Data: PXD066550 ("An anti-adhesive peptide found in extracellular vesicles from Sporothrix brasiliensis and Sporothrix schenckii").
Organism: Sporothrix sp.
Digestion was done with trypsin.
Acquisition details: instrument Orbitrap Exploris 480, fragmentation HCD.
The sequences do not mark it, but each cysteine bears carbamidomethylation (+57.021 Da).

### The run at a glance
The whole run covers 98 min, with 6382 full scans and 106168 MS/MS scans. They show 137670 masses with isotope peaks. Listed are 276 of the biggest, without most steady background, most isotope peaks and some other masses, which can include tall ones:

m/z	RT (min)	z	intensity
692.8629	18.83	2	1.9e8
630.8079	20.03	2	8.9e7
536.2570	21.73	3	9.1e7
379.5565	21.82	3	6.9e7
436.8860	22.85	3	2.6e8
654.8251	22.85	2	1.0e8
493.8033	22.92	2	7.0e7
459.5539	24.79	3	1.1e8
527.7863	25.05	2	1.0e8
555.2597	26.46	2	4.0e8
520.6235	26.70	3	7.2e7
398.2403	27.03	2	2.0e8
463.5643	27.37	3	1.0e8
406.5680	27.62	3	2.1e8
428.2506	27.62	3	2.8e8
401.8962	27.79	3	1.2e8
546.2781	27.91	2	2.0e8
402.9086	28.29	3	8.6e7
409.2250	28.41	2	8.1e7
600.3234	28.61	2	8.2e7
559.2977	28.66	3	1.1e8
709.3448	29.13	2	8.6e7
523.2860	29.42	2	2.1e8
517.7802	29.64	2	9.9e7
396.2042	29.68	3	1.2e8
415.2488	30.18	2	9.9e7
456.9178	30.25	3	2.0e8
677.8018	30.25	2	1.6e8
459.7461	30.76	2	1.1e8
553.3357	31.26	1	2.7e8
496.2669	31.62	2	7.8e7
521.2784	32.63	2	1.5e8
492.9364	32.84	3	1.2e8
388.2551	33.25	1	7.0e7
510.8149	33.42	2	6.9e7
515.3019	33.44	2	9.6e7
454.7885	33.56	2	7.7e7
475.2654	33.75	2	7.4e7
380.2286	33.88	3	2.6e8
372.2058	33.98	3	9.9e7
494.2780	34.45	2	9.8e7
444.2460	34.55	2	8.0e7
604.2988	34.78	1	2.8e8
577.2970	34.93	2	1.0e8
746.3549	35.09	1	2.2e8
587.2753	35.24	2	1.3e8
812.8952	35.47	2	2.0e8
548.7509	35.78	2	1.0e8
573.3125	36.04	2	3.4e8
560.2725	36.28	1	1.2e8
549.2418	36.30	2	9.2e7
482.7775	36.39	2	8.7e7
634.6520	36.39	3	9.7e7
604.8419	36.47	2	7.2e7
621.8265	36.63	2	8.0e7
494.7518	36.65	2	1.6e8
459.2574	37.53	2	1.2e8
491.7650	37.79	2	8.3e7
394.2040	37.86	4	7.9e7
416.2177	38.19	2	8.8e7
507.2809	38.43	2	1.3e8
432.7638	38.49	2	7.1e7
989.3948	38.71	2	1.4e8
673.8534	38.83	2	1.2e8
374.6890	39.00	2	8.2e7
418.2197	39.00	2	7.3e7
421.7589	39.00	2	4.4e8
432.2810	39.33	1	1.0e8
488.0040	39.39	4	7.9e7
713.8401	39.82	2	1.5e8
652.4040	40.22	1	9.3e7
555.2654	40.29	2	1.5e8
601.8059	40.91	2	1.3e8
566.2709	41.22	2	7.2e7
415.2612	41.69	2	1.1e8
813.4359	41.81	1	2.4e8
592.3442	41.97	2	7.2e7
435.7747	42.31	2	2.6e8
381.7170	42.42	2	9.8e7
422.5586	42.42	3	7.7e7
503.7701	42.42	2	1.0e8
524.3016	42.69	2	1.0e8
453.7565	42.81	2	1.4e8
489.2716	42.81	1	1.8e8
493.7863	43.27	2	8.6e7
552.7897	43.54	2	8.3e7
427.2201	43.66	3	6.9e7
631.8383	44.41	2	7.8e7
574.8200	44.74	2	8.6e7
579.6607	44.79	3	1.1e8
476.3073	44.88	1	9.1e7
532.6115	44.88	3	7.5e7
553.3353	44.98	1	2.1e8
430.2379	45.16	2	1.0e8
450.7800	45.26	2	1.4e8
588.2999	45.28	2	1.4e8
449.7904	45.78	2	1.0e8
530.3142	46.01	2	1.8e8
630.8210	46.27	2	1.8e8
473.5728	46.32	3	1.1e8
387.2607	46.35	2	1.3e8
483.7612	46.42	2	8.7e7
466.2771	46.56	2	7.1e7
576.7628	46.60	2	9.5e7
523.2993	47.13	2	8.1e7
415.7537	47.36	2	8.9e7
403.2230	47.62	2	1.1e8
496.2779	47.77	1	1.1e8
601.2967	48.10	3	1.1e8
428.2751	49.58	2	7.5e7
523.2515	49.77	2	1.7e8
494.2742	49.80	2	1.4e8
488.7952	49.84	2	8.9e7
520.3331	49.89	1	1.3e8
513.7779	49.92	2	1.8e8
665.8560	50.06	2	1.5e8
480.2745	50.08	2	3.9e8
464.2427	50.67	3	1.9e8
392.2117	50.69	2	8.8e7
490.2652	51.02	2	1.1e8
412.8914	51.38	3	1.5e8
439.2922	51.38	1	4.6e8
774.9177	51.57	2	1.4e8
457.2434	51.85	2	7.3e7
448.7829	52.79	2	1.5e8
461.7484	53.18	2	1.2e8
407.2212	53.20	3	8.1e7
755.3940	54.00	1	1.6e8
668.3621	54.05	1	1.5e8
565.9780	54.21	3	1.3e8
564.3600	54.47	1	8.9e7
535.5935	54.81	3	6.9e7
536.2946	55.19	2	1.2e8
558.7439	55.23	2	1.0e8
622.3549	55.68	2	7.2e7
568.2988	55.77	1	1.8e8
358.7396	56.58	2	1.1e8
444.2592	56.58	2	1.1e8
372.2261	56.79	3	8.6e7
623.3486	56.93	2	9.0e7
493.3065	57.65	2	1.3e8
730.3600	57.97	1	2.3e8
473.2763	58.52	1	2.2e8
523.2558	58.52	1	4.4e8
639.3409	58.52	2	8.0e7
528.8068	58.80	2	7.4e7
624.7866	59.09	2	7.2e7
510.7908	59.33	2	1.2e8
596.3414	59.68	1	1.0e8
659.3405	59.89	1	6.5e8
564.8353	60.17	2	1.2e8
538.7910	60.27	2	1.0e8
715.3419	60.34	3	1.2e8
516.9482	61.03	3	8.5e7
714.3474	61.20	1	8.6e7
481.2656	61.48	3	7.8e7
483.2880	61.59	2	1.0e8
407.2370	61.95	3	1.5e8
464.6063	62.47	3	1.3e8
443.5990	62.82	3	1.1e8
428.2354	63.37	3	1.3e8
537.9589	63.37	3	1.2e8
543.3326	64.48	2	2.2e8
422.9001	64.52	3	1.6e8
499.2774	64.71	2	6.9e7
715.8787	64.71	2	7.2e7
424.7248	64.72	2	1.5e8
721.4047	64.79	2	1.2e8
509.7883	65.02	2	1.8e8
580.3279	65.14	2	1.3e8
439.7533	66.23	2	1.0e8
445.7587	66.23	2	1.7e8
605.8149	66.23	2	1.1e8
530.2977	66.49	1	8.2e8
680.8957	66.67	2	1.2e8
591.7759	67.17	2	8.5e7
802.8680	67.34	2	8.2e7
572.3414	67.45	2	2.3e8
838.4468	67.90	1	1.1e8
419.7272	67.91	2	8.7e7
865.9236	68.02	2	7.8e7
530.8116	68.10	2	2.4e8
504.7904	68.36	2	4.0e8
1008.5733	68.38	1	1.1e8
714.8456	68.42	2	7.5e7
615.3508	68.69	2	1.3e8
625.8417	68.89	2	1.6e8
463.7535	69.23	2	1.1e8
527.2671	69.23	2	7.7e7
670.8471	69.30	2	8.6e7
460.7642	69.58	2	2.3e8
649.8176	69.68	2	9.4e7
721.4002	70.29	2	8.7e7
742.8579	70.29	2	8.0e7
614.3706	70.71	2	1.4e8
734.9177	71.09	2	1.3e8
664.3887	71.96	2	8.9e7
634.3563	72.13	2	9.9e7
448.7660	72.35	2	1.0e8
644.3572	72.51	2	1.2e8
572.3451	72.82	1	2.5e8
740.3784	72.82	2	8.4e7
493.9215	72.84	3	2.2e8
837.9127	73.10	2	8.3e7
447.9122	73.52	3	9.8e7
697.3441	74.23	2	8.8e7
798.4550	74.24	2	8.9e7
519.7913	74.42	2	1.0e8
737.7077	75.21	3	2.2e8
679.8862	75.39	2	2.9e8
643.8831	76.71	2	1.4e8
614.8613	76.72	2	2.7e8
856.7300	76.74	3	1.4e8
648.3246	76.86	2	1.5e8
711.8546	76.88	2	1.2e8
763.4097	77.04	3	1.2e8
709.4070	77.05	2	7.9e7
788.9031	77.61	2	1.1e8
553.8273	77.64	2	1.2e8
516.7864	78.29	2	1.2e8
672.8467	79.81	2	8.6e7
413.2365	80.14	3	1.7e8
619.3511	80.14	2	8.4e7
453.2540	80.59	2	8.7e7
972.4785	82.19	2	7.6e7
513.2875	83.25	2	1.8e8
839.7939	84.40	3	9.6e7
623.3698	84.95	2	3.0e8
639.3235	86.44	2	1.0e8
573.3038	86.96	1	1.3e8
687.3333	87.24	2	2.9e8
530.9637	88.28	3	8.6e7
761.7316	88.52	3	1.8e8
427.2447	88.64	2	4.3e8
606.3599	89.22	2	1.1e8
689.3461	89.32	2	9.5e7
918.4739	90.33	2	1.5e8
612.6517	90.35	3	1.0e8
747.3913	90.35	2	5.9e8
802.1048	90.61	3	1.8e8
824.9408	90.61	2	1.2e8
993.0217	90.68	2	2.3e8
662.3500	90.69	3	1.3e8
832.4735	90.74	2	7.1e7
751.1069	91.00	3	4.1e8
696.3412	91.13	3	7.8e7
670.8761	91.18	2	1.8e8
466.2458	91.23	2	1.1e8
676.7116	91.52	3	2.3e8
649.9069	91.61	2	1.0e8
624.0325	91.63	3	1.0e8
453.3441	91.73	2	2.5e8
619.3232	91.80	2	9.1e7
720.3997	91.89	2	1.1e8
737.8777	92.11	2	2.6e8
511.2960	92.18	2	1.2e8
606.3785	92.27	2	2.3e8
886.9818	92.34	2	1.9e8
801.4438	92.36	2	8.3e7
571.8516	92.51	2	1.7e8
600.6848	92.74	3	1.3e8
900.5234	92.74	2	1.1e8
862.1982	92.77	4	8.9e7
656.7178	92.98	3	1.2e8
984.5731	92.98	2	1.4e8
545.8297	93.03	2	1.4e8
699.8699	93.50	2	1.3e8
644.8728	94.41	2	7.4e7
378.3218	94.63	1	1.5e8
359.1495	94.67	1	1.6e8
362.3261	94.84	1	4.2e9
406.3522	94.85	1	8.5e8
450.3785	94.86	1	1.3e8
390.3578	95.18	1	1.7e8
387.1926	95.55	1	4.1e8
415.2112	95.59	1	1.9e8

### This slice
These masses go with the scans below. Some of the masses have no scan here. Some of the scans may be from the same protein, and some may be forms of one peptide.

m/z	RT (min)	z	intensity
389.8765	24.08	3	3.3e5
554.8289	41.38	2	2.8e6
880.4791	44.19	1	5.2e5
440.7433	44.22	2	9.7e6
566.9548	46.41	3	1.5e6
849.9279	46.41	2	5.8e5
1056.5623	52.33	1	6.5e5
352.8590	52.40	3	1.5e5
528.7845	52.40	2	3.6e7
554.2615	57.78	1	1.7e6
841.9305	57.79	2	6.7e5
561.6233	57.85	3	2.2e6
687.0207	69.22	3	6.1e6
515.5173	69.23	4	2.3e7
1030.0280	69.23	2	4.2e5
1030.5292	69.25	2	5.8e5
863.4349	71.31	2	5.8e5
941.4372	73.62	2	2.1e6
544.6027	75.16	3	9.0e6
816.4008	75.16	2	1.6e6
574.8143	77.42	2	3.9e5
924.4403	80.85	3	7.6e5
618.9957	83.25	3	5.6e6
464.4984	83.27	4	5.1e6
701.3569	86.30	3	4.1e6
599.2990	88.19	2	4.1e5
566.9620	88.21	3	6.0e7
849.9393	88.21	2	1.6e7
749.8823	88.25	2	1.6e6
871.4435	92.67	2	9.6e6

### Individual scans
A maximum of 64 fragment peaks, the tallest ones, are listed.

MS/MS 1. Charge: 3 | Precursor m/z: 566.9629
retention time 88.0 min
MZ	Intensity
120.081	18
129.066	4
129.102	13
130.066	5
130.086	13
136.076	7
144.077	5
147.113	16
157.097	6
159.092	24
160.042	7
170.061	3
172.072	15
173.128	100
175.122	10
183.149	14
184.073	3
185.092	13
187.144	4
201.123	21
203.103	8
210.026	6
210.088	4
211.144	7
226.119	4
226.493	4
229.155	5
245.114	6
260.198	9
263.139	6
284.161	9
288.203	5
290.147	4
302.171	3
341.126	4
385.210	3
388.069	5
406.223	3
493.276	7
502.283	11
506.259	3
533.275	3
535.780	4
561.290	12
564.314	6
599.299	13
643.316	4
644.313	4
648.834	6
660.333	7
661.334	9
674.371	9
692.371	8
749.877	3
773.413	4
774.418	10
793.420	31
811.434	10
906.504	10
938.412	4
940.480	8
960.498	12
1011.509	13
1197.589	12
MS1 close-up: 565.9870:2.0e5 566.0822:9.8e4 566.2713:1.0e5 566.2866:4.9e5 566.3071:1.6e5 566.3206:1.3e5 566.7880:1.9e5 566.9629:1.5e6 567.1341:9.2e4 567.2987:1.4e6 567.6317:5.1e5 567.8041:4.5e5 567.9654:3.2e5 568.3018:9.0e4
Peak identities:
* 147.113 = y1+ +K
* 260.198 = y2+ +L
* 561.290 = y5+ +GDE
* 674.371 = y6+ +L
* 811.434 = y7+ +H
* 406.223 = y7++
* 940.480 = y8+ +E
* 1011.509 = y9+ +A
* 506.259 = y9++
* 1197.589 = y10+ +W
* 599.299 = y10++
* 648.834 = y11++ +V
* 749.877 = y13++ +TT
* 201.123 = b2+ +SL
* 302.171 = b3+ +T
* 502.283 = b5+ +TV
* 129.102 = y1-H2O+
* 130.086 = y1-NH3+
* 793.420 = y7-H2O+
* 284.161 = b3-H2O+
* 385.210 = b4-H2O+
* 173.128 = a2+
* 185.092 = int(TT-H2O)
* 203.103 = int(TT)
* 159.092 = imm(W)
Match: SLTTVWAEHLGDELK
Assignment confidence: 0.99
Protein: 60S ribosomal protein L3 (RPL3, A0ABP0DSE8, Sporothrix epigloea)

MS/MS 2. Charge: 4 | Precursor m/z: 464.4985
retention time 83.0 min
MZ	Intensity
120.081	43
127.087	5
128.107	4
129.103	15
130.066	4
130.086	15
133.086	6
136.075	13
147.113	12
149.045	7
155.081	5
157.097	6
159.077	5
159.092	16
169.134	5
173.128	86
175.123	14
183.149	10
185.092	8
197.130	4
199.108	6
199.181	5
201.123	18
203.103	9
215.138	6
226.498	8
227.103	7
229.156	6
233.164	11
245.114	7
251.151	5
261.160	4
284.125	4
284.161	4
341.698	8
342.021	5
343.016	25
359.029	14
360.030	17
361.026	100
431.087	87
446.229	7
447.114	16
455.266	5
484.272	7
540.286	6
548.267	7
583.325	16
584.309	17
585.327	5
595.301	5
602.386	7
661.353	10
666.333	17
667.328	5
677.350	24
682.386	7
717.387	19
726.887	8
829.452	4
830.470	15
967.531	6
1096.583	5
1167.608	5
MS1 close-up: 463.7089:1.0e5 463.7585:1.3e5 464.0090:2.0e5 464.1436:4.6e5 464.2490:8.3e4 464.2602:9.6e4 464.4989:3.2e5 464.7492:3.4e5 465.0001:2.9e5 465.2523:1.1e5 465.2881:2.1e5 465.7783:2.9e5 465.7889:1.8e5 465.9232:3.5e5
Against scan 1, the neutral mass is about 156.10 Da heavier. The peaks in common include scan 1's b2+. Moved by the same mass, divided by the ion's charge: that scan's y5+ to 717.387 (y6+ here), y6+ to 830.470 (y7+ here), y7+ to 967.531 (y8+ here), y7++ to 484.272 (y8++ here), y8+ to 1096.583 (y9+ here).
Peak identities:
* 717.387 = y6+
* 830.470 = y7+ +L
* 967.531 = y8+ +H
* 484.272 = y8++
* 1096.583 = y9+ +E
* 1167.608 = y10+ +A
* 584.309 = y10++
* 677.350 = y11++ +W
* 726.887 = y12++ +V
* 201.123 = b2+ +SL
* 284.161 = b3-H2O+
* 173.128 = a2+
* 159.092 = imm(W)
Match: SLTTVWAEHLGDELKR
Assignment confidence: 0.99
Protein: 60S ribosomal protein L3 (RPL3, A0ABP0DSE8, Sporothrix epigloea)

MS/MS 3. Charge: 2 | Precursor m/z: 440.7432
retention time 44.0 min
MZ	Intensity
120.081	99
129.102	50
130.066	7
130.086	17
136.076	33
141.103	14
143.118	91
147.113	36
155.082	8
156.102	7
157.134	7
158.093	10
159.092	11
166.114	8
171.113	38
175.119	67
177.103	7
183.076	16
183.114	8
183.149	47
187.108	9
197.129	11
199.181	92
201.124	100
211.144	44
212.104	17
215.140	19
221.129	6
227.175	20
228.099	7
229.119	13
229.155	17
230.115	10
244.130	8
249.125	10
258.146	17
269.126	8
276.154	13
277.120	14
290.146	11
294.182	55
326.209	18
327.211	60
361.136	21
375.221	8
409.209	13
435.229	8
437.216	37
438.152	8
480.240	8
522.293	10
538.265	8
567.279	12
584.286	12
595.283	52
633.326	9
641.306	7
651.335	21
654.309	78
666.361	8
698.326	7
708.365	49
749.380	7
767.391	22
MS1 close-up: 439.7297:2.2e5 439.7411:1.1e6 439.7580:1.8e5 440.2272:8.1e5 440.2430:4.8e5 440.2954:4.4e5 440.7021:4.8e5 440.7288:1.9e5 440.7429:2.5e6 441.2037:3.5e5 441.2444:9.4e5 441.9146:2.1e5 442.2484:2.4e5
Peak identities:
* 147.113 = y1+ +K
* 294.182 = y2+ +F
* 409.209 = y3+ +D
* 480.240 = y4+ +A
* 567.279 = y5+ +S
* 654.309 = y6+ +S
* 767.391 = y7+ +L
* 227.175 = b2+ +LL
* 129.102 = y1-H2O+
* 130.086 = y1-NH3+
* 749.380 = y7-H2O+
* 199.181 = a2+
* 361.136 = int(SSAD)
* 120.081 = imm(F)
Match: LLSSADFK
Assignment confidence: 0.99
Protein: Sugar phosphate transporter domain-containing protein (SEUCBS140593_009493, A0ABP0CVB1, Sporothrix eucalyptigena)

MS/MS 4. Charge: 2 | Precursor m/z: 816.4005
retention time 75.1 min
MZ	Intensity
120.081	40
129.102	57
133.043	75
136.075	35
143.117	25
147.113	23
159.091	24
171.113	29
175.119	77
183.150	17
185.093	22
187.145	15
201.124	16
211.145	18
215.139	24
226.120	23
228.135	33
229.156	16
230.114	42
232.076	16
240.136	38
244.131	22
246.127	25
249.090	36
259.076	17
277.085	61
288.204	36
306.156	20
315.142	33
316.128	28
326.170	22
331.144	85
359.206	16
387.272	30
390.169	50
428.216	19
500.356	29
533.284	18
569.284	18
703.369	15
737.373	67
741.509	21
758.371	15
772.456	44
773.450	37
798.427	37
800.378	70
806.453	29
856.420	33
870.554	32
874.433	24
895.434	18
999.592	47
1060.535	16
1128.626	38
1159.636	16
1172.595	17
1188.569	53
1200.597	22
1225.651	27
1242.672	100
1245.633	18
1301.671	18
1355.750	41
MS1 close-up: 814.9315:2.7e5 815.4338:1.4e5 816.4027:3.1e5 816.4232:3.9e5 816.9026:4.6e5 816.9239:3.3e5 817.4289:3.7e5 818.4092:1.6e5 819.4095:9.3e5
Peak identities:
* 569.284 = y4+
* 737.373 = y6+ +PA
* 874.433 = y7+ +H
* 1188.569 = y10+ +GAW
* 171.113 = b2+ +VA
* 331.144 = b3+ +C
* 758.371 = b7+
* 895.434 = b8+ +H
* 316.128 = y2-NH3+
* 143.117 = a2+
* 306.156 = int(HPA)
* 533.284 = int(PAHVQ)
* 133.043 = imm(C(cam))
* 159.091 = imm(W)
Match: VACIGAWHPAHVQW
Assignment confidence: 0.99
Protein: 60S ribosomal protein L3 (RPL3, A0ABP0DSE8, Sporothrix epigloea)

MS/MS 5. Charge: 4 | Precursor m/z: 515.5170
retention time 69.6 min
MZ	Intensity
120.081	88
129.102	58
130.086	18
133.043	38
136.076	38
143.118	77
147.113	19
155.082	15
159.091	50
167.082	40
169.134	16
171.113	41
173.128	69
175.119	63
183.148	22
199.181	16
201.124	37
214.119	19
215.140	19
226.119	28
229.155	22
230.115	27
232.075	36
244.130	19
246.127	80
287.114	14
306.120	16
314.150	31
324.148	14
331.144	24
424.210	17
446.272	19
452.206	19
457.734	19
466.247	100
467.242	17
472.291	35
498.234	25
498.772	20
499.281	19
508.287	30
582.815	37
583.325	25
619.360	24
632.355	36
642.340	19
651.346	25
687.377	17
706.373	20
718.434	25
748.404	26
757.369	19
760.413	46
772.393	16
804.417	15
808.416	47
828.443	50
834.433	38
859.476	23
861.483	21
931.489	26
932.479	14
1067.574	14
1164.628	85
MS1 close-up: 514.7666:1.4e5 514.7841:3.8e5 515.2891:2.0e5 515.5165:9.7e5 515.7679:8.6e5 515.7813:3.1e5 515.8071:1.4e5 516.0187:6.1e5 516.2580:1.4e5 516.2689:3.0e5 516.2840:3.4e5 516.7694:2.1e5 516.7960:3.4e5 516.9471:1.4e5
Compared with scan 4, the neutral mass is about 427.25 Da heavier. The peaks in common include that scan's b2+ and b3+. Shifted by that mass: that scan's y6+ to 1164.628 (y10+ here).
Peak identities:
* 175.119 = y1+ +R
* 446.272 = y4+ +TVA
* 632.355 = y5+ +W
* 760.413 = y6+ +Q
* 859.476 = y7+ +V
* 498.772 = y8++ +H
* 1067.574 = y9+ +A
* 1164.628 = y10+ +P
* 582.815 = y10++
* 651.346 = y11++ +H
* 808.416 = y14++ +GAW
* 171.113 = b2+ +VA
* 331.144 = b3+ +C
* 642.340 = y11-H2O++
* 143.118 = a2+
* 452.206 = int(GAWH)
* 133.043 = imm(C(cam))
* 159.091 = imm(W)
Match: VACIGAWHPAHVQWTVAR
Assignment confidence: 0.99
Protein: 60S ribosomal protein L3 (RPL3, A0ABP0DSE8, Sporothrix epigloea)

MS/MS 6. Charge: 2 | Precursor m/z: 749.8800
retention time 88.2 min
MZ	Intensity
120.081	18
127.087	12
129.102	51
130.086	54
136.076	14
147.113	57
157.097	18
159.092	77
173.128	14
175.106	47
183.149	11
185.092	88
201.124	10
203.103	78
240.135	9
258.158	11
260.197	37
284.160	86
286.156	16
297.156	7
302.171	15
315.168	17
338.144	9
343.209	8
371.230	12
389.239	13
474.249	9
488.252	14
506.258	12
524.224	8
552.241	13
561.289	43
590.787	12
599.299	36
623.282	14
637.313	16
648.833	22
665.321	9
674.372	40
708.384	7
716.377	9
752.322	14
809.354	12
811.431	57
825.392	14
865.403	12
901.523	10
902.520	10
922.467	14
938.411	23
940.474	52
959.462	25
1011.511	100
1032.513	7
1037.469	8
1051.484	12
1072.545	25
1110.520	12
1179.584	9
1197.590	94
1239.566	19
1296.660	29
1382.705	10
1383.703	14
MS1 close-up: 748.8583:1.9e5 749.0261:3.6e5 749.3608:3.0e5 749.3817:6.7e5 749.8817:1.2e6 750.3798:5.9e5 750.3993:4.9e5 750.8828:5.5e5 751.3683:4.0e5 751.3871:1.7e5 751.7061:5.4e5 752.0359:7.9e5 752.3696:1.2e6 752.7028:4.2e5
Relative to scan 1, this peptide measures about 200.12 Da lighter. The peaks in common include that scan's y6+, y7+, y8+, y9+, y9++, y10+, y10++ and y11++. Shifted by that mass: scan 1's b5+ to 302.171 (b3+ here).
Peak identities:
* 147.113 = y1+ +K
* 260.197 = y2+ +L
* 389.239 = y3+ +E
* 561.289 = y5+ +GD
* 674.372 = y6+ +L
* 811.431 = y7+ +H
* 940.474 = y8+ +E
* 1011.511 = y9+ +A
* 506.258 = y9++
* 1197.590 = y10+ +W
* 599.299 = y10++
* 1296.660 = y11+ +V
* 648.833 = y11++
* 203.103 = b2+ +TT
* 302.171 = b3+ +V
* 488.252 = b4+ +W
* 825.392 = b7+ +AEH
* 1110.520 = b10+ +LGD
* 1239.566 = b11+ +E
* 129.102 = y1-H2O+
* 130.086 = y1-NH3+
* 371.230 = y3-H2O+
* 922.467 = y8-H2O+
* 1179.584 = y10-H2O+
* 590.787 = y10-NH3++
* 185.092 = b2-H2O+
* 284.160 = b3-H2O+
* 175.106 = a2+
* 173.128 = int(TV-CO)
* 201.124 = int(TV)
* 258.158 = int(VW-CO)
* 286.156 = int(VW)
* 338.144 = int(AEH)
* 524.224 = int(WAEH)
* 159.092 = imm(W)
Match: TTVWAEHLGDELK
Assignment confidence: 0.99
Protein: 60S ribosomal protein L3 (RPL3, A0ABP0DSE8, Sporothrix epigloea)

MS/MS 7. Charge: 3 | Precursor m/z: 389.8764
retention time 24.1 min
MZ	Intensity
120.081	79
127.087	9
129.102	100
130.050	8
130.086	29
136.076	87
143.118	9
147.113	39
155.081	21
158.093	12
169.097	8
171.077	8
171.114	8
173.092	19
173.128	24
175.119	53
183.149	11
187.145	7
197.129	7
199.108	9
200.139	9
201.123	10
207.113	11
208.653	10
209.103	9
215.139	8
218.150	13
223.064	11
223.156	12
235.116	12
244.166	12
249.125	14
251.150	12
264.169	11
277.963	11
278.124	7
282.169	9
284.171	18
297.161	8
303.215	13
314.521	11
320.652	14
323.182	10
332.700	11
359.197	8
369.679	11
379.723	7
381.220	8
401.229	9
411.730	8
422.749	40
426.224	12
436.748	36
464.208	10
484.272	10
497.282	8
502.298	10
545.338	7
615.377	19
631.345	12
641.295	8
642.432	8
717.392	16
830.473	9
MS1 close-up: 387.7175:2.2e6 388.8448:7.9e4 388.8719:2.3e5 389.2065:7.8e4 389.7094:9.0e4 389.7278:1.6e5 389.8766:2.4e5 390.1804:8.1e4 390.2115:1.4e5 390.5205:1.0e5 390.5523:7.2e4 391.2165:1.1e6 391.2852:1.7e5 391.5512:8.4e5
Compared with scan 2, this peptide measures about 687.36 Da lighter. Shared peaks include scan 2's y6+, y7+ and y8++.
Peak identities:
* 175.119 = y1+ +R
* 303.215 = y2+ +K
* 208.653 = y3++ +L
* 545.338 = y4+ +E
* 717.392 = y6+ +GD
* 359.197 = y6++
* 830.473 = y7+ +L
* 484.272 = y8++ +H
* 323.182 = y8+++
* 158.093 = y1-NH3+
* 200.139 = y3-NH3++
* 264.169 = y4-H2O++
* 173.092 = a2+
Match: AEHLGDELKR
Assignment confidence: 0.99
Protein: 60S ribosomal protein L3 (RPL3, A0ABP0DSE8, Sporothrix epigloea)

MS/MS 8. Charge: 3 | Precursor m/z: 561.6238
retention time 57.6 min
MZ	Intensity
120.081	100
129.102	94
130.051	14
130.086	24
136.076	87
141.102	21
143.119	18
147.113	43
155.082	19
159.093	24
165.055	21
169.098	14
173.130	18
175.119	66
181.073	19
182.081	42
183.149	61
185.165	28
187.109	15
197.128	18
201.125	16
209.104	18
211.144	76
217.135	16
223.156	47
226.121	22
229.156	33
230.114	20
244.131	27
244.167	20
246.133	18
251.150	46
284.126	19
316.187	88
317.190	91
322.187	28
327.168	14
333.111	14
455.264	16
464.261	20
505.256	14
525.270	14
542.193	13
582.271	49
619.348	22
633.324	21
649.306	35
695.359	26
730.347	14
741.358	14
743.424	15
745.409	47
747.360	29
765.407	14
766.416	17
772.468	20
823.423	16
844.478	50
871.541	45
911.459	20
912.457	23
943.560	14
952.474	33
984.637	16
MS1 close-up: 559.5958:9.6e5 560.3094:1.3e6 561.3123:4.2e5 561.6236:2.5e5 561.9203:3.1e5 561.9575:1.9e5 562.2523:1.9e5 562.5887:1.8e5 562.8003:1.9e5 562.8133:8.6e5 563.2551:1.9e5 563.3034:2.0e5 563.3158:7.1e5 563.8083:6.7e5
Peak identities:
* 147.113 = y1+ +K
* 633.324 = y7+
* 747.360 = y8+ +N
* 209.104 = b2+ +AH
* 322.187 = b3+ +L
* 582.271 = b5+ +ME
* 695.359 = b6+ +I
* 823.423 = b7+ +Q
* 129.102 = y1-H2O+
* 130.086 = y1-NH3+
* 244.131 = y2-H2O+
* 730.347 = y8-NH3+
Match: AHLMEIQINGGSVADK
Assignment confidence: 0.90
Protein: 60S ribosomal protein L3 (RPL3, A0ABP0DSE8, Sporothrix epigloea)

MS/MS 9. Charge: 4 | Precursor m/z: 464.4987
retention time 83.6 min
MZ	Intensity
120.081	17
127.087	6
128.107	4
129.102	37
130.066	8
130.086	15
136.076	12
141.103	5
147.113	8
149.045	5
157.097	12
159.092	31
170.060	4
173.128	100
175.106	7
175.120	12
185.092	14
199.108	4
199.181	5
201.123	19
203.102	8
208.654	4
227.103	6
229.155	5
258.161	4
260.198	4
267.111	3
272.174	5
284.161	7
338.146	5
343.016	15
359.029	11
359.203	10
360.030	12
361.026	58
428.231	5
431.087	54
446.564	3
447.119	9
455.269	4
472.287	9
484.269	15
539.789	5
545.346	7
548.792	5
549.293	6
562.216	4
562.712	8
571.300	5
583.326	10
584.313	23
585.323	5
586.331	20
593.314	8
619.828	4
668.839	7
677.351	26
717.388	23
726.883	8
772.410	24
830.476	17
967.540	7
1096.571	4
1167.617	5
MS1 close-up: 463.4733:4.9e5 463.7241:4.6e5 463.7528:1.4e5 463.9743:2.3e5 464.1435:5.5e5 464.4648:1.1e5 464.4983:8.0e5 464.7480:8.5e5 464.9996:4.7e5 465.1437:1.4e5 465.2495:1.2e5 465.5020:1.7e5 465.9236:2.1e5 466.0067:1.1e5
The same precursor as scan 2. Shared peaks include that scan's y7+, y8+, y8++, y9+, y10+, y10++, y11++ and y12++.
Peak identities:
* 175.120 = y1+ +R
* 208.654 = y3++ +LK
* 545.346 = y4+ +E
* 717.388 = y6+ +GD
* 359.203 = y6++
* 830.476 = y7+ +L
* 967.540 = y8+ +H
* 484.269 = y8++
* 1096.571 = y9+ +E
* 548.792 = y9++
* 1167.617 = y10+ +A
* 584.313 = y10++
* 677.351 = y11++ +W
* 726.883 = y12++ +V
* 201.123 = b2+ +SL
* 539.789 = y9-H2O++
* 668.839 = y11-NH3++
* 284.161 = b3-H2O+
* 173.128 = a2+
* 185.092 = int(TT-H2O)
* 203.102 = int(TT)
* 267.111 = int(EH)
* 338.146 = int(AEH)
* 159.092 = imm(W)
* 549.293 = y9++ M+1
Match: SLTTVWAEHLGDELKR
Assignment confidence: 0.99
Protein: 60S ribosomal protein L3 (RPL3, A0ABP0DSE8, Sporothrix epigloea)

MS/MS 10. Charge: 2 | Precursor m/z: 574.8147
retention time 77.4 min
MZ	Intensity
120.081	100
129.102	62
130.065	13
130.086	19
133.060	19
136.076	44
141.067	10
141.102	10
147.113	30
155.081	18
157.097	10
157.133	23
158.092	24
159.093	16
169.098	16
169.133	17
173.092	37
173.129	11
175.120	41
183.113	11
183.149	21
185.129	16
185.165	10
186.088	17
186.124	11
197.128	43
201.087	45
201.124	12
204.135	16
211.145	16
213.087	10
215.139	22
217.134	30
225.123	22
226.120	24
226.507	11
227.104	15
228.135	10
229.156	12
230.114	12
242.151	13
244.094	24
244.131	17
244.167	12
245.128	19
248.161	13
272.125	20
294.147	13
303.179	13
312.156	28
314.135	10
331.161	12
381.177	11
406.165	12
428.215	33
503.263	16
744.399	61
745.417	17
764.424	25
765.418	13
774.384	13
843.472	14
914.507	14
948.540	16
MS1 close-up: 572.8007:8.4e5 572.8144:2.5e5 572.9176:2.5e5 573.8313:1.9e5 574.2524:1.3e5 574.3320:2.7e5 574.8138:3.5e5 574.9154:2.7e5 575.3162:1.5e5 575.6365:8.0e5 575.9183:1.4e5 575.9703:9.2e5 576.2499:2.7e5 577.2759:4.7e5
Peak identities:
* 147.113 = y1+ +K
* 764.424 = y6+
* 948.540 = y8+ +AL
* 201.087 = b2+ +AE
* 272.125 = b3+ +A
* 129.102 = y1-H2O+
* 130.086 = y1-NH3+
* 173.092 = a2+
* 244.131 = a3+
* 120.081 = imm(F)
Match: AEALFEEVIK
Assignment confidence: 0.50
Protein: EKC/KEOPS complex subunit BUD32 (BUD32, A0ABP0DSE7, Sporothrix epigloea), if the peptide is right

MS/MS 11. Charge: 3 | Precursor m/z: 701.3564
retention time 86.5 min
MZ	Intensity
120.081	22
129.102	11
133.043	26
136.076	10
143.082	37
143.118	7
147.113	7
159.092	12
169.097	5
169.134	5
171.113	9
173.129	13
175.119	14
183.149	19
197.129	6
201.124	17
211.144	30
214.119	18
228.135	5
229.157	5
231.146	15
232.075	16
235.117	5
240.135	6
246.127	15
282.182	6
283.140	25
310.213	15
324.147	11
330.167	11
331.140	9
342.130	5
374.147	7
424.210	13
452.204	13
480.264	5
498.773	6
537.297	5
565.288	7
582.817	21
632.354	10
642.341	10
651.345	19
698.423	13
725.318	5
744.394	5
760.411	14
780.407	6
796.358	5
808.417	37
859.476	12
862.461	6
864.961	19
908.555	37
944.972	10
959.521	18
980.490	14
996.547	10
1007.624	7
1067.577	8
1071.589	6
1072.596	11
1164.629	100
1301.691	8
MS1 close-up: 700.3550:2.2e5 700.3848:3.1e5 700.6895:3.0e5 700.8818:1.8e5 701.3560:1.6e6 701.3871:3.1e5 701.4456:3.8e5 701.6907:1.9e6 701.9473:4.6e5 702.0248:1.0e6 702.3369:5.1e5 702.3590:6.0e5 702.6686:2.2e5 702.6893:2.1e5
Relative to scan 5, the neutral mass is about 43.01 Da heavier. Recurring here: scan 5's y6+, y7+, y8++, y9+, y10+, y10++, y11++ and y14++. Shifted by that mass: scan 5's b2+ to 214.119, b3+ to 374.147.
Peak identities:
* 175.119 = y1+ +R
* 632.354 = y5+
* 760.411 = y6+ +Q
* 859.476 = y7+ +V
* 996.547 = y8+ +H
* 498.773 = y8++
* 1067.577 = y9+ +A
* 1164.629 = y10+ +P
* 582.817 = y10++
* 1301.691 = y11+ +H
* 651.345 = y11++
* 744.394 = y12++ +W
* 808.417 = y14++ +GA
* 864.961 = y15++ +I
* 944.972 = y16++ +C
* 980.490 = y17++ +A
* 143.082 = b1+ +(+43.01)-V
* 214.119 = b2+ +A
* 374.147 = b3+ +C
* 642.341 = y11-H2O++
* 143.118 = int(IG-CO)
* 169.097 = int(PA)
* 171.113 = int(IG)
* 173.129 = int(TV-CO)
* 201.124 = int(TV)
* 228.135 = int(VQ)
* 232.075 = int(AC)
* 324.147 = int(WH)
* 452.204 = int(GAWH)
* 133.043 = imm(C(cam))
* 159.092 = imm(W)
Match: (+43.01)-VACIGAWHPAHVQWTVAR
Assignment confidence: 0.85
Protein: 60S ribosomal protein L3 (RPL3, A0ABP0DSE8, Sporothrix epigloea)

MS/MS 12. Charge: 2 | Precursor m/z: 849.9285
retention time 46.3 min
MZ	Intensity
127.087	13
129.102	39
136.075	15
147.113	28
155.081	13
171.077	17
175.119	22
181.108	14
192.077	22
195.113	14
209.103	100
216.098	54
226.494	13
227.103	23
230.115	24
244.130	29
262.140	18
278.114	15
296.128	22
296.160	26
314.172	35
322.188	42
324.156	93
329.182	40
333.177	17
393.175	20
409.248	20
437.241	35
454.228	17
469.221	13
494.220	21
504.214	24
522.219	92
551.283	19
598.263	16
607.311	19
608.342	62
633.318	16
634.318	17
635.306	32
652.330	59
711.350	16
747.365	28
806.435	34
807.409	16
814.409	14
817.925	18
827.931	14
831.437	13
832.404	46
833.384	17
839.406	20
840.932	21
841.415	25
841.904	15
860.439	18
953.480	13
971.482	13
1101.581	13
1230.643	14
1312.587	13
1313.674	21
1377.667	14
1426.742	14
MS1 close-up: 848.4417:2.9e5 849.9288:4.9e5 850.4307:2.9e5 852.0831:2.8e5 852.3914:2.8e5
Against scan 8, this peptide measures about 15.99 Da heavier. Recurring here: that scan's b2+, b3+, y1+, y7+ and y8+. Moved by the same mass: scan 8's b5+ to 598.263, b6+ to 711.350, b7+ to 839.406.
Peak identities:
* 147.113 = y1+ +K
* 262.140 = y2+ +D
* 333.177 = y3+ +A
* 633.318 = y7+
* 747.365 = y8+ +N
* 860.439 = y9+ +I
* 1101.581 = y11+ +IQ
* 1230.643 = y12+ +E
* 1377.667 = y13+ +M(+15.99)
* 814.409 = y15++ +HL
* 209.103 = b2+ +AH
* 322.188 = b3+ +L
* 469.221 = b4+ +M(+15.99)
* 598.263 = b5+ +E
* 711.350 = b6+ +I
* 839.406 = b7+ +Q
* 634.318 = b12++
* 129.102 = y1-H2O+
* 244.130 = y2-H2O+
* 971.482 = y10-NH3+
* 607.311 = y12-NH3++
* 1313.674 = y13-CH4SO+
* 181.108 = a2+
* 817.925 = prec-CH4SO++
* 840.932 = prec-H2O++
* 841.415 = prec-NH3++
Match: AHLM(+15.99)EIQINGGSVADK
Assignment confidence: 0.99
Protein: 60S ribosomal protein L3 (RPL3, A0ABP0DSE8, Sporothrix epigloea)

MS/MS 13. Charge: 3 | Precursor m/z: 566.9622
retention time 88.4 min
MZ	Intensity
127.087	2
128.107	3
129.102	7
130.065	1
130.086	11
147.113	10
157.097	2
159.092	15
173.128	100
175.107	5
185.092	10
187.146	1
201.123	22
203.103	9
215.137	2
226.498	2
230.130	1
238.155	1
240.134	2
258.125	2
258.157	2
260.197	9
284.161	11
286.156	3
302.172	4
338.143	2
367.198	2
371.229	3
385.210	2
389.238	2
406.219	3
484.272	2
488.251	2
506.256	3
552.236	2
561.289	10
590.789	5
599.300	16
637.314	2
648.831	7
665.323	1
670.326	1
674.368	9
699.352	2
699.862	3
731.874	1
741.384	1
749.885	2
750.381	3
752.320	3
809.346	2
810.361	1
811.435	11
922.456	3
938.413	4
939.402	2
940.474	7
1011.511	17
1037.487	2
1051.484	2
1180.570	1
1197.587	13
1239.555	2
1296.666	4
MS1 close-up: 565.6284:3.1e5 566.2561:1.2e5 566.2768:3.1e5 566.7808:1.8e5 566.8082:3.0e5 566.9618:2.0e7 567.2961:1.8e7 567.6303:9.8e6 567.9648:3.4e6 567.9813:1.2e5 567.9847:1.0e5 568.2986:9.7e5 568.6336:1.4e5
The same precursor as scan 1 and at about the same time. Recurring here: scan 1's y7++, y8+, y9+, y9++, y10+, y10++, y11++ and y13++.
Peak identities:
* 147.113 = y1+ +K
* 260.197 = y2+ +L
* 389.238 = y3+ +E
* 561.289 = y5+ +GD
* 674.368 = y6+ +L
* 811.435 = y7+ +H
* 406.219 = y7++
* 940.474 = y8+ +E
* 1011.511 = y9+ +A
* 506.256 = y9++
* 1197.587 = y10+ +W
* 599.300 = y10++
* 1296.666 = y11+ +V
* 648.831 = y11++
* 699.352 = y12++ +T
* 749.885 = y13++ +T
* 201.123 = b2+ +SL
* 302.172 = b3+ +T
* 129.102 = y1-H2O+
* 130.086 = y1-NH3+
* 371.229 = y3-H2O+
* 922.456 = y8-H2O+
* 1180.570 = y10-NH3+
* 590.789 = y10-NH3++
* 284.161 = b3-H2O+
* 385.210 = b4-H2O+
* 484.272 = b5-H2O+
* 741.384 = b7-H2O+
* 173.128 = a2+
* 175.107 = int(TT-CO)
* 185.092 = int(TT-H2O)
* 187.146 = int(LT-CO)
* 203.103 = int(TT)
* 215.137 = int(LT)
* 230.130 = int(WA-CO)
* 258.125 = int(WA)
* 286.156 = int(VW)
* 338.143 = int(AEH)
* 488.251 = int(TTVW)
* 159.092 = imm(W)
* 750.381 = y13++ M+1
Match: SLTTVWAEHLGDELK
Assignment confidence: 0.99
Protein: 60S ribosomal protein L3 (RPL3, A0ABP0DSE8, Sporothrix epigloea)

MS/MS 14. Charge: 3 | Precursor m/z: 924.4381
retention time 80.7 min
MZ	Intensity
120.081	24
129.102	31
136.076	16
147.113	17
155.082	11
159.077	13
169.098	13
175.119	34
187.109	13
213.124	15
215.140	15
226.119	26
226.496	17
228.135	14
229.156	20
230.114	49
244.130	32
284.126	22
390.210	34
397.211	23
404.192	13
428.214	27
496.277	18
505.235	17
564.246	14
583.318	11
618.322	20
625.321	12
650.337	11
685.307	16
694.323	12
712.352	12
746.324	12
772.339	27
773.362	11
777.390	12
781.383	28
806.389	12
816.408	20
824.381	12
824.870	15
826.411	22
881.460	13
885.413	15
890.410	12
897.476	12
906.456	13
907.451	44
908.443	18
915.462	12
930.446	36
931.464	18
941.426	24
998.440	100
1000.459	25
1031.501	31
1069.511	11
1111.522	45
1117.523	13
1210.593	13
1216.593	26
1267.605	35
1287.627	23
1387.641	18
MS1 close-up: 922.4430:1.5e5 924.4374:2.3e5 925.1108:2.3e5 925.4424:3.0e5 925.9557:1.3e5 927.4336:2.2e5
Peak identities:
* 175.119 = y1+ +R
* 390.210 = y3+ +TN
* 505.235 = y4+ +D
* 618.322 = y5+ +I
* 781.383 = y6+ +Y
* 941.426 = y7+ +C
* 998.440 = y8+ +G
* 1111.522 = y9+ +L
* 1210.593 = y10+ +V
* 1267.605 = y11+ +G
* 159.077 = b2+ +TG
* 930.446 = y17-H2O++
* 226.119 = int(GVS-H2O)
* 244.130 = int(GVS)
* 136.076 = imm(Y)
Match: TGVSVTPHDSYSSSVGVLGCYIDTNR
Assignment confidence: 0.90
Protein: Oligomeric mucus gel-forming (MUC6, A0ABP0BW27, Sporothrix eucalyptigena)

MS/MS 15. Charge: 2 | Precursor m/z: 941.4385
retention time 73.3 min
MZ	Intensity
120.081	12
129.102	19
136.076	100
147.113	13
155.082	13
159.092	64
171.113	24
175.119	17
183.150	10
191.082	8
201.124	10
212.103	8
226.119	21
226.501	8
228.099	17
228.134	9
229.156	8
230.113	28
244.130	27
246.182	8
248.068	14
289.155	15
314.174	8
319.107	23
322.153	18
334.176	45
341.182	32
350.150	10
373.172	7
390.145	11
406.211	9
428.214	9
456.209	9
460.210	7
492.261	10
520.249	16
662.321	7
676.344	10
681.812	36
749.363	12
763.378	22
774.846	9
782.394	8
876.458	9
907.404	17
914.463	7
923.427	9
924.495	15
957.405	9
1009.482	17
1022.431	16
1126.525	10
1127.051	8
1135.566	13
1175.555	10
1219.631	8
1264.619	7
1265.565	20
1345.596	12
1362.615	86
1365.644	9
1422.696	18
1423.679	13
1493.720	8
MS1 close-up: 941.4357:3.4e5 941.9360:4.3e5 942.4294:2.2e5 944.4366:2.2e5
Peak identities:
* 147.113 = y1+ +K
* 246.182 = y2+ +V
* 406.211 = y3+ +C
* 907.404 = y7+
* 1022.431 = y8+ +D
* 1265.565 = y11+ +GSV
* 1362.615 = y12+ +P
* 681.812 = y12++
* 774.846 = y13++ +W
* 171.113 = b2+ +VA
* 334.176 = b3+ +Y
* 520.249 = b4+ +W
* 129.102 = y1-H2O+
* 229.156 = y2-NH3+
* 1345.596 = y12-NH3+
* 492.261 = a4+
* 155.082 = int(PG)
* 226.119 = int(GSV-H2O)
* 228.134 = int(NI)
* 244.130 = int(GSV)
* 322.153 = int(YW-CO)
* 341.182 = int(PGSV)
* 350.150 = int(YW)
* 456.209 = int(PGSVD)
* 136.076 = imm(Y)
* 159.092 = imm(W)
Match: VAYWPGSVDCNNICVK
Assignment confidence: 0.99
Protein: Oligomeric mucus gel-forming (MUC6, A0ABP0BW27, Sporothrix eucalyptigena)

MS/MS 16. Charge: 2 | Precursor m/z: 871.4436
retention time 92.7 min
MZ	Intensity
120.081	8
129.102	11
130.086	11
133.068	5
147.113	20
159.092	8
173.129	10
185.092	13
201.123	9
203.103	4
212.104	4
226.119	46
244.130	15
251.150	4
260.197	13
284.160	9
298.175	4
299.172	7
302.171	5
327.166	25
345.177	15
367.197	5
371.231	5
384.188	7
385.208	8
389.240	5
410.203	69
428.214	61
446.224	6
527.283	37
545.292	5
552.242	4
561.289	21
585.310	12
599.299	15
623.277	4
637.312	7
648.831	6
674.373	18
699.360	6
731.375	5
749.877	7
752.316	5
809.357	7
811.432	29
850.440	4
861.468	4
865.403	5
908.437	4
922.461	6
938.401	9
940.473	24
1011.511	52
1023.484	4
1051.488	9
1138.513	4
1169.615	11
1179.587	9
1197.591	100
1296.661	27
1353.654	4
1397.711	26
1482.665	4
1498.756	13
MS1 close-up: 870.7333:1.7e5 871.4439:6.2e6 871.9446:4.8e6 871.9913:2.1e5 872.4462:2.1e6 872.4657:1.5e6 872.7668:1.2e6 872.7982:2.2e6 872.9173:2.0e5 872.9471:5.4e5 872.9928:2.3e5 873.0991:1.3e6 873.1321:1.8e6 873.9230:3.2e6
Compared with scan 1, the neutral mass is about 43.01 Da heavier. The peaks in common include that scan's y6+, y7+, y8+, y9+, y10+, y10++, y11++ and y13++. Shifted by that mass: scan 1's b2+ to 244.130, b3+ to 345.177, b5+ to 545.292.
Peak identities:
* 147.113 = y1+ +K
* 260.197 = y2+ +L
* 389.240 = y3+ +E
* 561.289 = y5+ +GD
* 674.373 = y6+ +L
* 811.432 = y7+ +H
* 940.473 = y8+ +E
* 1011.511 = y9+ +A
* 1197.591 = y10+ +W
* 599.299 = y10++
* 1296.661 = y11+ +V
* 648.831 = y11++
* 1397.711 = y12+ +T
* 699.360 = y12++
* 1498.756 = y13+ +T
* 749.877 = y13++
* 244.130 = b2+ +(+43.01)-SL
* 345.177 = b3+ +T
* 446.224 = b4+ +T
* 545.292 = b5+ +V
* 731.375 = b6+ +W
* 1353.654 = b12+
* 129.102 = y1-H2O+
* 130.086 = y1-NH3+
* 371.231 = y3-H2O+
* 922.461 = y8-H2O+
* 1179.587 = y10-H2O+
* 226.119 = b2-H2O+
* 327.166 = b3-H2O+
* 428.214 = b4-H2O+
* 527.283 = b5-H2O+
* 173.129 = int(TV-CO)
* 185.092 = int(TT-H2O)
* 201.123 = int(TV)
* 203.103 = int(TT)
* 251.150 = int(HL)
* 284.160 = int(TTV-H2O)
* 302.171 = int(TTV)
* 159.092 = imm(W)
Match: (+43.01)-SLTTVWAEHLGDELK
Assignment confidence: 0.90
Protein: 60S ribosomal protein L3 (RPL3, A0ABP0DSE8, Sporothrix epigloea)

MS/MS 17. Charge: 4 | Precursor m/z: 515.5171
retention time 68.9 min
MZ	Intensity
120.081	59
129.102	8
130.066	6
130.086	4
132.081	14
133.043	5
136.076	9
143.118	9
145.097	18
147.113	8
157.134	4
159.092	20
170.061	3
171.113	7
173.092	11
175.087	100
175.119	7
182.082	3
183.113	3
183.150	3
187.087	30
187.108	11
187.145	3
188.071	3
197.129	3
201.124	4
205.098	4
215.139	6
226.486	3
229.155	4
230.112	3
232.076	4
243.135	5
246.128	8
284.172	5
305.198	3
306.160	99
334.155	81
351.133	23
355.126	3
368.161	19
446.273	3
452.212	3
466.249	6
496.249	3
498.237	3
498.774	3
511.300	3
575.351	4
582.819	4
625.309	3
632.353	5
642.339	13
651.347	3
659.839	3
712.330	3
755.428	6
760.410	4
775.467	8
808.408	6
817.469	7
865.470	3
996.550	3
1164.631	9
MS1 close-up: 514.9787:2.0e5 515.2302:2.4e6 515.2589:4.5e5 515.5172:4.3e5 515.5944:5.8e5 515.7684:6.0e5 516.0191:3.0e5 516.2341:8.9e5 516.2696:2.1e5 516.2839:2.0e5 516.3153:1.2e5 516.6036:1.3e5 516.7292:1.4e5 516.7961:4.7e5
Same precursor as scan 5. Recurring here: scan 5's y4+, y5+, y6+, y8++, y10+, y10++, y11++ and y14++.
Peak identities:
* 175.119 = y1+ +R
* 446.273 = y4+ +TVA
* 632.353 = y5+ +W
* 760.410 = y6+ +Q
* 996.550 = y8+ +HV
* 498.774 = y8++
* 1164.631 = y10+ +PA
* 582.819 = y10++
* 651.347 = y11++ +H
* 808.408 = y14++ +GAW
* 171.113 = b2+ +VA
* 642.339 = y11-H2O++
* 143.118 = a2+
* 133.043 = imm(C(cam))
* 159.092 = imm(W)
Match: VACIGAWHPAHVQWTVAR
Assignment confidence: 0.90
Protein: 60S ribosomal protein L3 (RPL3, A0ABP0DSE8, Sporothrix epigloea)

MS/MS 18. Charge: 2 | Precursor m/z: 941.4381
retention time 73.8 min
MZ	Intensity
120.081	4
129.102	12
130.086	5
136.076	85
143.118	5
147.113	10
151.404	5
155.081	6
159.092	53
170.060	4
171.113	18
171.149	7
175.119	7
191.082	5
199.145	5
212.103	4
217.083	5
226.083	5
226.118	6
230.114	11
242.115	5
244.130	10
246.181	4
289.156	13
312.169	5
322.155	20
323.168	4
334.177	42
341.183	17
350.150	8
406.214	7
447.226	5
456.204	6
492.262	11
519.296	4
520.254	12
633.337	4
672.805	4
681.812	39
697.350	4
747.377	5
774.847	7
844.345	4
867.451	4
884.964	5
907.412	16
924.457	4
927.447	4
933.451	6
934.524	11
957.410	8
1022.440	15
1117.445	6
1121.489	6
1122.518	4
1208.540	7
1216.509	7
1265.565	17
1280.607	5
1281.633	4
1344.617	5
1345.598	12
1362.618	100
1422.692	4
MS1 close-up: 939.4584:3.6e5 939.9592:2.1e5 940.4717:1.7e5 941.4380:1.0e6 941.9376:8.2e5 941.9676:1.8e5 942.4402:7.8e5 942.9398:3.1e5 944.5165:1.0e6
The same precursor as scan 15. Recurring here: that scan's y2+, y3+, y7+, y8+, y11+, y12+, y12++ and y13++.
Peak identities:
* 147.113 = y1+ +K
* 246.181 = y2+ +V
* 406.214 = y3+ +C
* 519.296 = y4+ +I
* 633.337 = y5+ +N
* 747.377 = y6+ +N
* 907.412 = y7+ +C
* 1022.440 = y8+ +D
* 1208.540 = y10+ +SV
* 1265.565 = y11+ +G
* 1362.618 = y12+ +P
* 681.812 = y12++
* 774.847 = y13++ +W
* 171.113 = b2+ +VA
* 334.177 = b3+ +Y
* 520.254 = b4+ +W
* 129.102 = y1-H2O+
* 130.086 = y1-NH3+
* 1345.598 = y12-NH3+
* 672.805 = y12-H2O++
* 143.118 = a2+
* 492.262 = a4+
* 155.081 = int(PG)
* 226.118 = int(GSV-H2O)
* 242.115 = int(PGS)
* 244.130 = int(GSV)
* 322.155 = int(YW-CO)
* 341.183 = int(PGSV)
* 350.150 = int(YW)
* 136.076 = imm(Y)
* 159.092 = imm(W)
Match: VAYWPGSVDCNNICVK
Assignment confidence: 0.99
Protein: Oligomeric mucus gel-forming (MUC6, A0ABP0BW27, Sporothrix eucalyptigena)

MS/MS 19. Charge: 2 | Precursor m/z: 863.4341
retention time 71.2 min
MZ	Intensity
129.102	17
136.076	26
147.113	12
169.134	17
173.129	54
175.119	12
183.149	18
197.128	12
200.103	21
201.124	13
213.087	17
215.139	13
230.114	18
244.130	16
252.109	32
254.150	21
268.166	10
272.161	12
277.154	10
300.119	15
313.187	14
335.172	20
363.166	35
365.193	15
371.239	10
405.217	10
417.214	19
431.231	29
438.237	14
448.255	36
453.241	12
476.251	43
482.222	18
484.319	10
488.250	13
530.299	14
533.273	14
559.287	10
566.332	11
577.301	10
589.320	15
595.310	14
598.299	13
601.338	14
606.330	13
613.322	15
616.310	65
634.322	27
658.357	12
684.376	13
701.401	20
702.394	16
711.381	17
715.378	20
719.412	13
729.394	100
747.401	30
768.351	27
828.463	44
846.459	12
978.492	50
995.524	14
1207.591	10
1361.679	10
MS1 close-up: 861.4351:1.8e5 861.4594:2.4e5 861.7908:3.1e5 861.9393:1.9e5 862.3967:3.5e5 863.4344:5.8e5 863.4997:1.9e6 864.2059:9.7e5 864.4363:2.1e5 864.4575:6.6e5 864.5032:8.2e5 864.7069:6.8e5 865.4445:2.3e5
Peak identities: nothing assigned
Match: no reliable match

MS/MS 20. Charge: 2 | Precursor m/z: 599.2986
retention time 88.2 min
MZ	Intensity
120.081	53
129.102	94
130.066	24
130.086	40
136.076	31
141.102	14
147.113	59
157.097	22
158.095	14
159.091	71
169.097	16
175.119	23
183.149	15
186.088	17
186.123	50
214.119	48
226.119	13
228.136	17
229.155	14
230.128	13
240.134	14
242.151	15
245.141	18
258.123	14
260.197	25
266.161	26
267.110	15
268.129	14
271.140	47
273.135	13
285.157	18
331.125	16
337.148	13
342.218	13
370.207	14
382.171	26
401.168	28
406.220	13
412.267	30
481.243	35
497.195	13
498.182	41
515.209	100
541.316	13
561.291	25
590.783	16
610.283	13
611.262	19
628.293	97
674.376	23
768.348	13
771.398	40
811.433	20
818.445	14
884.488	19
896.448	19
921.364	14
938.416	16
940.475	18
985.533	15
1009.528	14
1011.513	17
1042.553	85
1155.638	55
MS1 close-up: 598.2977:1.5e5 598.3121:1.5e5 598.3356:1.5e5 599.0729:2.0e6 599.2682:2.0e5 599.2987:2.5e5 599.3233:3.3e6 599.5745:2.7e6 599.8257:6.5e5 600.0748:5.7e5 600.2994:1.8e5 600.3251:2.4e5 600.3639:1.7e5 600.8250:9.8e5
Against scan 6, this peptide measures about 301.16 Da lighter. Recurring here: that scan's y1+, y2+, y5+, y6+, y7+, y8+ and y9+.
Peak identities:
* 147.113 = y1+ +K
* 260.197 = y2+ +L
* 561.291 = y5+ +GDE
* 674.376 = y6+ +L
* 811.433 = y7+ +H
* 406.220 = y7++
* 940.475 = y8+ +E
* 1011.513 = y9+ +A
* 258.123 = b2+ +WA
* 129.102 = y1-H2O+
* 130.086 = y1-NH3+
* 230.128 = a2+
* 590.783 = prec-NH3++
* 159.091 = imm(W)
Match: WAEHLGDELK
Assignment confidence: 0.99
Protein: 60S ribosomal protein L3 (RPL3, A0ABP0DSE8, Sporothrix epigloea)

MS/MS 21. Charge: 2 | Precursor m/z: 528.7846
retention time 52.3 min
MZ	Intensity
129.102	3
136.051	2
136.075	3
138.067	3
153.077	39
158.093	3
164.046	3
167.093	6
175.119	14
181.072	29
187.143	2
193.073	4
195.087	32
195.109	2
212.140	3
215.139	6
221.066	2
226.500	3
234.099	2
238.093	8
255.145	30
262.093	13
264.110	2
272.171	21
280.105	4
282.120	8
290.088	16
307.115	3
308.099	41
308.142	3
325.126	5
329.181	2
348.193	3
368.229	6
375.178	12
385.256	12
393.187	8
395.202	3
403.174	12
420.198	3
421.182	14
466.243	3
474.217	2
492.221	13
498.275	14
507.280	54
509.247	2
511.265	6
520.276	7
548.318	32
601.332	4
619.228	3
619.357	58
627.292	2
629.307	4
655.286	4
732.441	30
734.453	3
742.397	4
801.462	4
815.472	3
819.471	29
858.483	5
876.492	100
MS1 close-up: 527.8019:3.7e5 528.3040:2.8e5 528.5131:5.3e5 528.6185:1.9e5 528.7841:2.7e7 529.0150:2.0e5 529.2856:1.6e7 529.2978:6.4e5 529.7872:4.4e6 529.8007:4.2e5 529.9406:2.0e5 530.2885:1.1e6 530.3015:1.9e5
Peak identities:
* 175.119 = y1+ +R
* 272.171 = y2+ +P
* 385.256 = y3+ +L
* 548.318 = y4+ +Y
* 619.357 = y5+ +A
* 732.441 = y6+ +L
* 819.471 = y7+ +S
* 876.492 = y8+ +G
* 181.072 = b1+ +(+43.01)-H
* 238.093 = b2+ +G
* 325.126 = b3+ +S
* 509.247 = b5+ +LA
* 158.093 = y1-NH3+
* 255.145 = y2-NH3+
* 368.229 = y3-NH3+
* 801.462 = y7-H2O+
* 858.483 = y8-H2O+
* 307.115 = b3-H2O+
* 420.198 = b4-H2O+
* 153.077 = a1+
* 329.181 = int(GSLA)
* 348.193 = int(LAY)
* 136.075 = imm(Y)
Match: (+43.01)-HGSLAYLPR
Assignment confidence: 0.90
Protein: 60S ribosomal protein L3 (RPL3, A0ABP0DSE8, Sporothrix epigloea)

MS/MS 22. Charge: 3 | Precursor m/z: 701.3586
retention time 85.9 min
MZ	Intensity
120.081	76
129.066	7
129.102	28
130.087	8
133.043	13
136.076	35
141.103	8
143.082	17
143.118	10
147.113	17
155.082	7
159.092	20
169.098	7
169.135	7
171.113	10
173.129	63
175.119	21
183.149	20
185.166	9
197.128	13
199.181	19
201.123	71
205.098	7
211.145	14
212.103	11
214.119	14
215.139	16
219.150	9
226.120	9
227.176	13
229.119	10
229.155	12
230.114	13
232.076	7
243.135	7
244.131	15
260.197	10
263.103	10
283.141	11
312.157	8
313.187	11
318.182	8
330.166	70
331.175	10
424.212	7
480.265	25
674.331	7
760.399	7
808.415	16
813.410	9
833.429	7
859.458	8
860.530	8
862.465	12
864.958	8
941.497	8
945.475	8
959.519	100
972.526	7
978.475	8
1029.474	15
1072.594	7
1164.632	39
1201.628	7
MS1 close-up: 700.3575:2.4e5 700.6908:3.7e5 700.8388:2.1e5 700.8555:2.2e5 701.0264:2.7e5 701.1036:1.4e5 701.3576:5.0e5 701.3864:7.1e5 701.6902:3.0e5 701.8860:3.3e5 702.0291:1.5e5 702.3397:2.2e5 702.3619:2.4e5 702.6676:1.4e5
Peak identities:
* 175.119 = y1+ +R
* 1164.632 = y10+
* 808.415 = y14++
* 864.958 = y15++ +I
* 143.082 = b1+ +(+43.01)-V
* 214.119 = b2+ +A
* 133.043 = imm(C(cam))
* 159.092 = imm(W)
Match: (+43.01)-VACIGAWHPAHVQWTVAR
Assignment confidence: 0.40
Protein: 60S ribosomal protein L3 (RPL3, A0ABP0DSE8, Sporothrix epigloea), if the peptide is right

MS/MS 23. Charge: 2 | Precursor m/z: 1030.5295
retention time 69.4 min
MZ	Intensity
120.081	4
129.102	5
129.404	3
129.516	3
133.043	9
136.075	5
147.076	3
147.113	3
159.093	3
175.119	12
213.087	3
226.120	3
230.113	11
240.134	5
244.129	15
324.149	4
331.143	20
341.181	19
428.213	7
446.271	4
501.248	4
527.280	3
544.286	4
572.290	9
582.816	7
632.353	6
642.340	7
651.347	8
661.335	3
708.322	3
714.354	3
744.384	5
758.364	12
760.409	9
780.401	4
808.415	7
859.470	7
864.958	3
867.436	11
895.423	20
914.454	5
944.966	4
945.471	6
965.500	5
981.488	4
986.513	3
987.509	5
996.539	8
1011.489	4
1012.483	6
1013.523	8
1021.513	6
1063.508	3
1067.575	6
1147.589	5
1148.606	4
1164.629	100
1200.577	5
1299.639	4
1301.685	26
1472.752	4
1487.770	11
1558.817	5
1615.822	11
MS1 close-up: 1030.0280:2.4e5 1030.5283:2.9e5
Peak identities:
* 175.119 = y1+ +R
* 446.271 = y4+ +TVA
* 632.353 = y5+ +W
* 760.409 = y6+ +Q
* 859.470 = y7+ +V
* 996.539 = y8+ +H
* 1067.575 = y9+ +A
* 1164.629 = y10+ +P
* 582.816 = y10++
* 1301.685 = y11+ +H
* 651.347 = y11++
* 1487.770 = y12+ +W
* 744.384 = y12++
* 1558.817 = y13+ +A
* 1615.822 = y14+ +G
* 808.415 = y14++
* 864.958 = y15++ +I
* 944.966 = y16++ +C
* 331.143 = b3+ +VAC
* 501.248 = b5+ +IG
* 572.290 = b6+ +A
* 758.364 = b7+ +W
* 895.423 = b8+ +H
* 1063.508 = b10+ +PA
* 1200.577 = b11+ +H
* 1299.639 = b12+ +V
* 714.354 = b13++ +Q
* 1147.589 = y10-NH3+
* 642.340 = y11-H2O++
* 1021.513 = prec-NH3++
* 133.043 = imm(C(cam))
* 159.093 = imm(W)
* 945.471 = y16++ M+1
Match: VACIGAWHPAHVQWTVAR picked at isotope +1
Assignment confidence: 0.99
Protein: 60S ribosomal protein L3 (RPL3, A0ABP0DSE8, Sporothrix epigloea)

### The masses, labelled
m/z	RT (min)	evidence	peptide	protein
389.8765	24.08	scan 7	AEHLGDELKR	RPL3
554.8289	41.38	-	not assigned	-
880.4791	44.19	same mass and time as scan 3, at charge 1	LLSSADFK	Sugar phosphate transporter domain-containing protein (A0ABP0CVB1)
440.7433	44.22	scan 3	LLSSADFK	Sugar phosphate transporter domain-containing protein (A0ABP0CVB1)
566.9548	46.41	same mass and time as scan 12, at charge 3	AHLM(+15.99)EIQINGGSVADK	RPL3
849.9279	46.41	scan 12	AHLM(+15.99)EIQINGGSVADK	RPL3
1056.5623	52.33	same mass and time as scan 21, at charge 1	(+43.01)-HGSLAYLPR	RPL3
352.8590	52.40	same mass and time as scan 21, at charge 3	(+43.01)-HGSLAYLPR	RPL3
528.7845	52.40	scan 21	(+43.01)-HGSLAYLPR	RPL3
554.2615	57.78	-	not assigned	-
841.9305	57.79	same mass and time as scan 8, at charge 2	AHLMEIQINGGSVADK	RPL3
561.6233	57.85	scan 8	AHLMEIQINGGSVADK	RPL3
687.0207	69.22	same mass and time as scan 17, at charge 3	VACIGAWHPAHVQWTVAR	RPL3
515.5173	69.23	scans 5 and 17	VACIGAWHPAHVQWTVAR	RPL3
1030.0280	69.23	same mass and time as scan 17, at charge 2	VACIGAWHPAHVQWTVAR	RPL3
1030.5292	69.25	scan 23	VACIGAWHPAHVQWTVAR picked at isotope +1	RPL3
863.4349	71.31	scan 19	not assigned	-
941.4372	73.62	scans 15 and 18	VAYWPGSVDCNNICVK	MUC6
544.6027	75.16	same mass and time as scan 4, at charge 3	VACIGAWHPAHVQW	RPL3
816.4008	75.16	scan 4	VACIGAWHPAHVQW	RPL3
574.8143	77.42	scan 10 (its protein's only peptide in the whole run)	AEALFEEVIK (only a guess)	BUD32, if the peptide is right (rests on one peptide)
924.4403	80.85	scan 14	TGVSVTPHDSYSSSVGVLGCYIDTNR	MUC6
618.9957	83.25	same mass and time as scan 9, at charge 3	SLTTVWAEHLGDELKR	RPL3
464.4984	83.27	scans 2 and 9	SLTTVWAEHLGDELKR	RPL3
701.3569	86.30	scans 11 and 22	(+43.01)-VACIGAWHPAHVQWTVAR	RPL3
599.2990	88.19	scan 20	WAEHLGDELK	RPL3
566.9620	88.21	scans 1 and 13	SLTTVWAEHLGDELK	RPL3
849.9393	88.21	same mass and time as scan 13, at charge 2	SLTTVWAEHLGDELK	RPL3
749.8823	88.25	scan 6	TTVWAEHLGDELK	RPL3
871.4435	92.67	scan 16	(+43.01)-SLTTVWAEHLGDELK	RPL3

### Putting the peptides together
- Scans 1, 2, 4, 5, 6, 7, 8, 9, 11, 12, 13, 16, 17, 20, 21 and 23: 9 peptides of 60S ribosomal protein L3 (RPL3, A0ABP0DSE8, Sporothrix epigloea). These scans cover residues 29-37, 119-134, 195-210 and 268-285 of its 410 residues. Scan 22 may belong here too.
- Scans 14, 15 and 18: 2 peptides of Oligomeric mucus gel-forming (MUC6, A0ABP0BW27, Sporothrix eucalyptigena). These scans cover residues 20-61 of its 524 residues.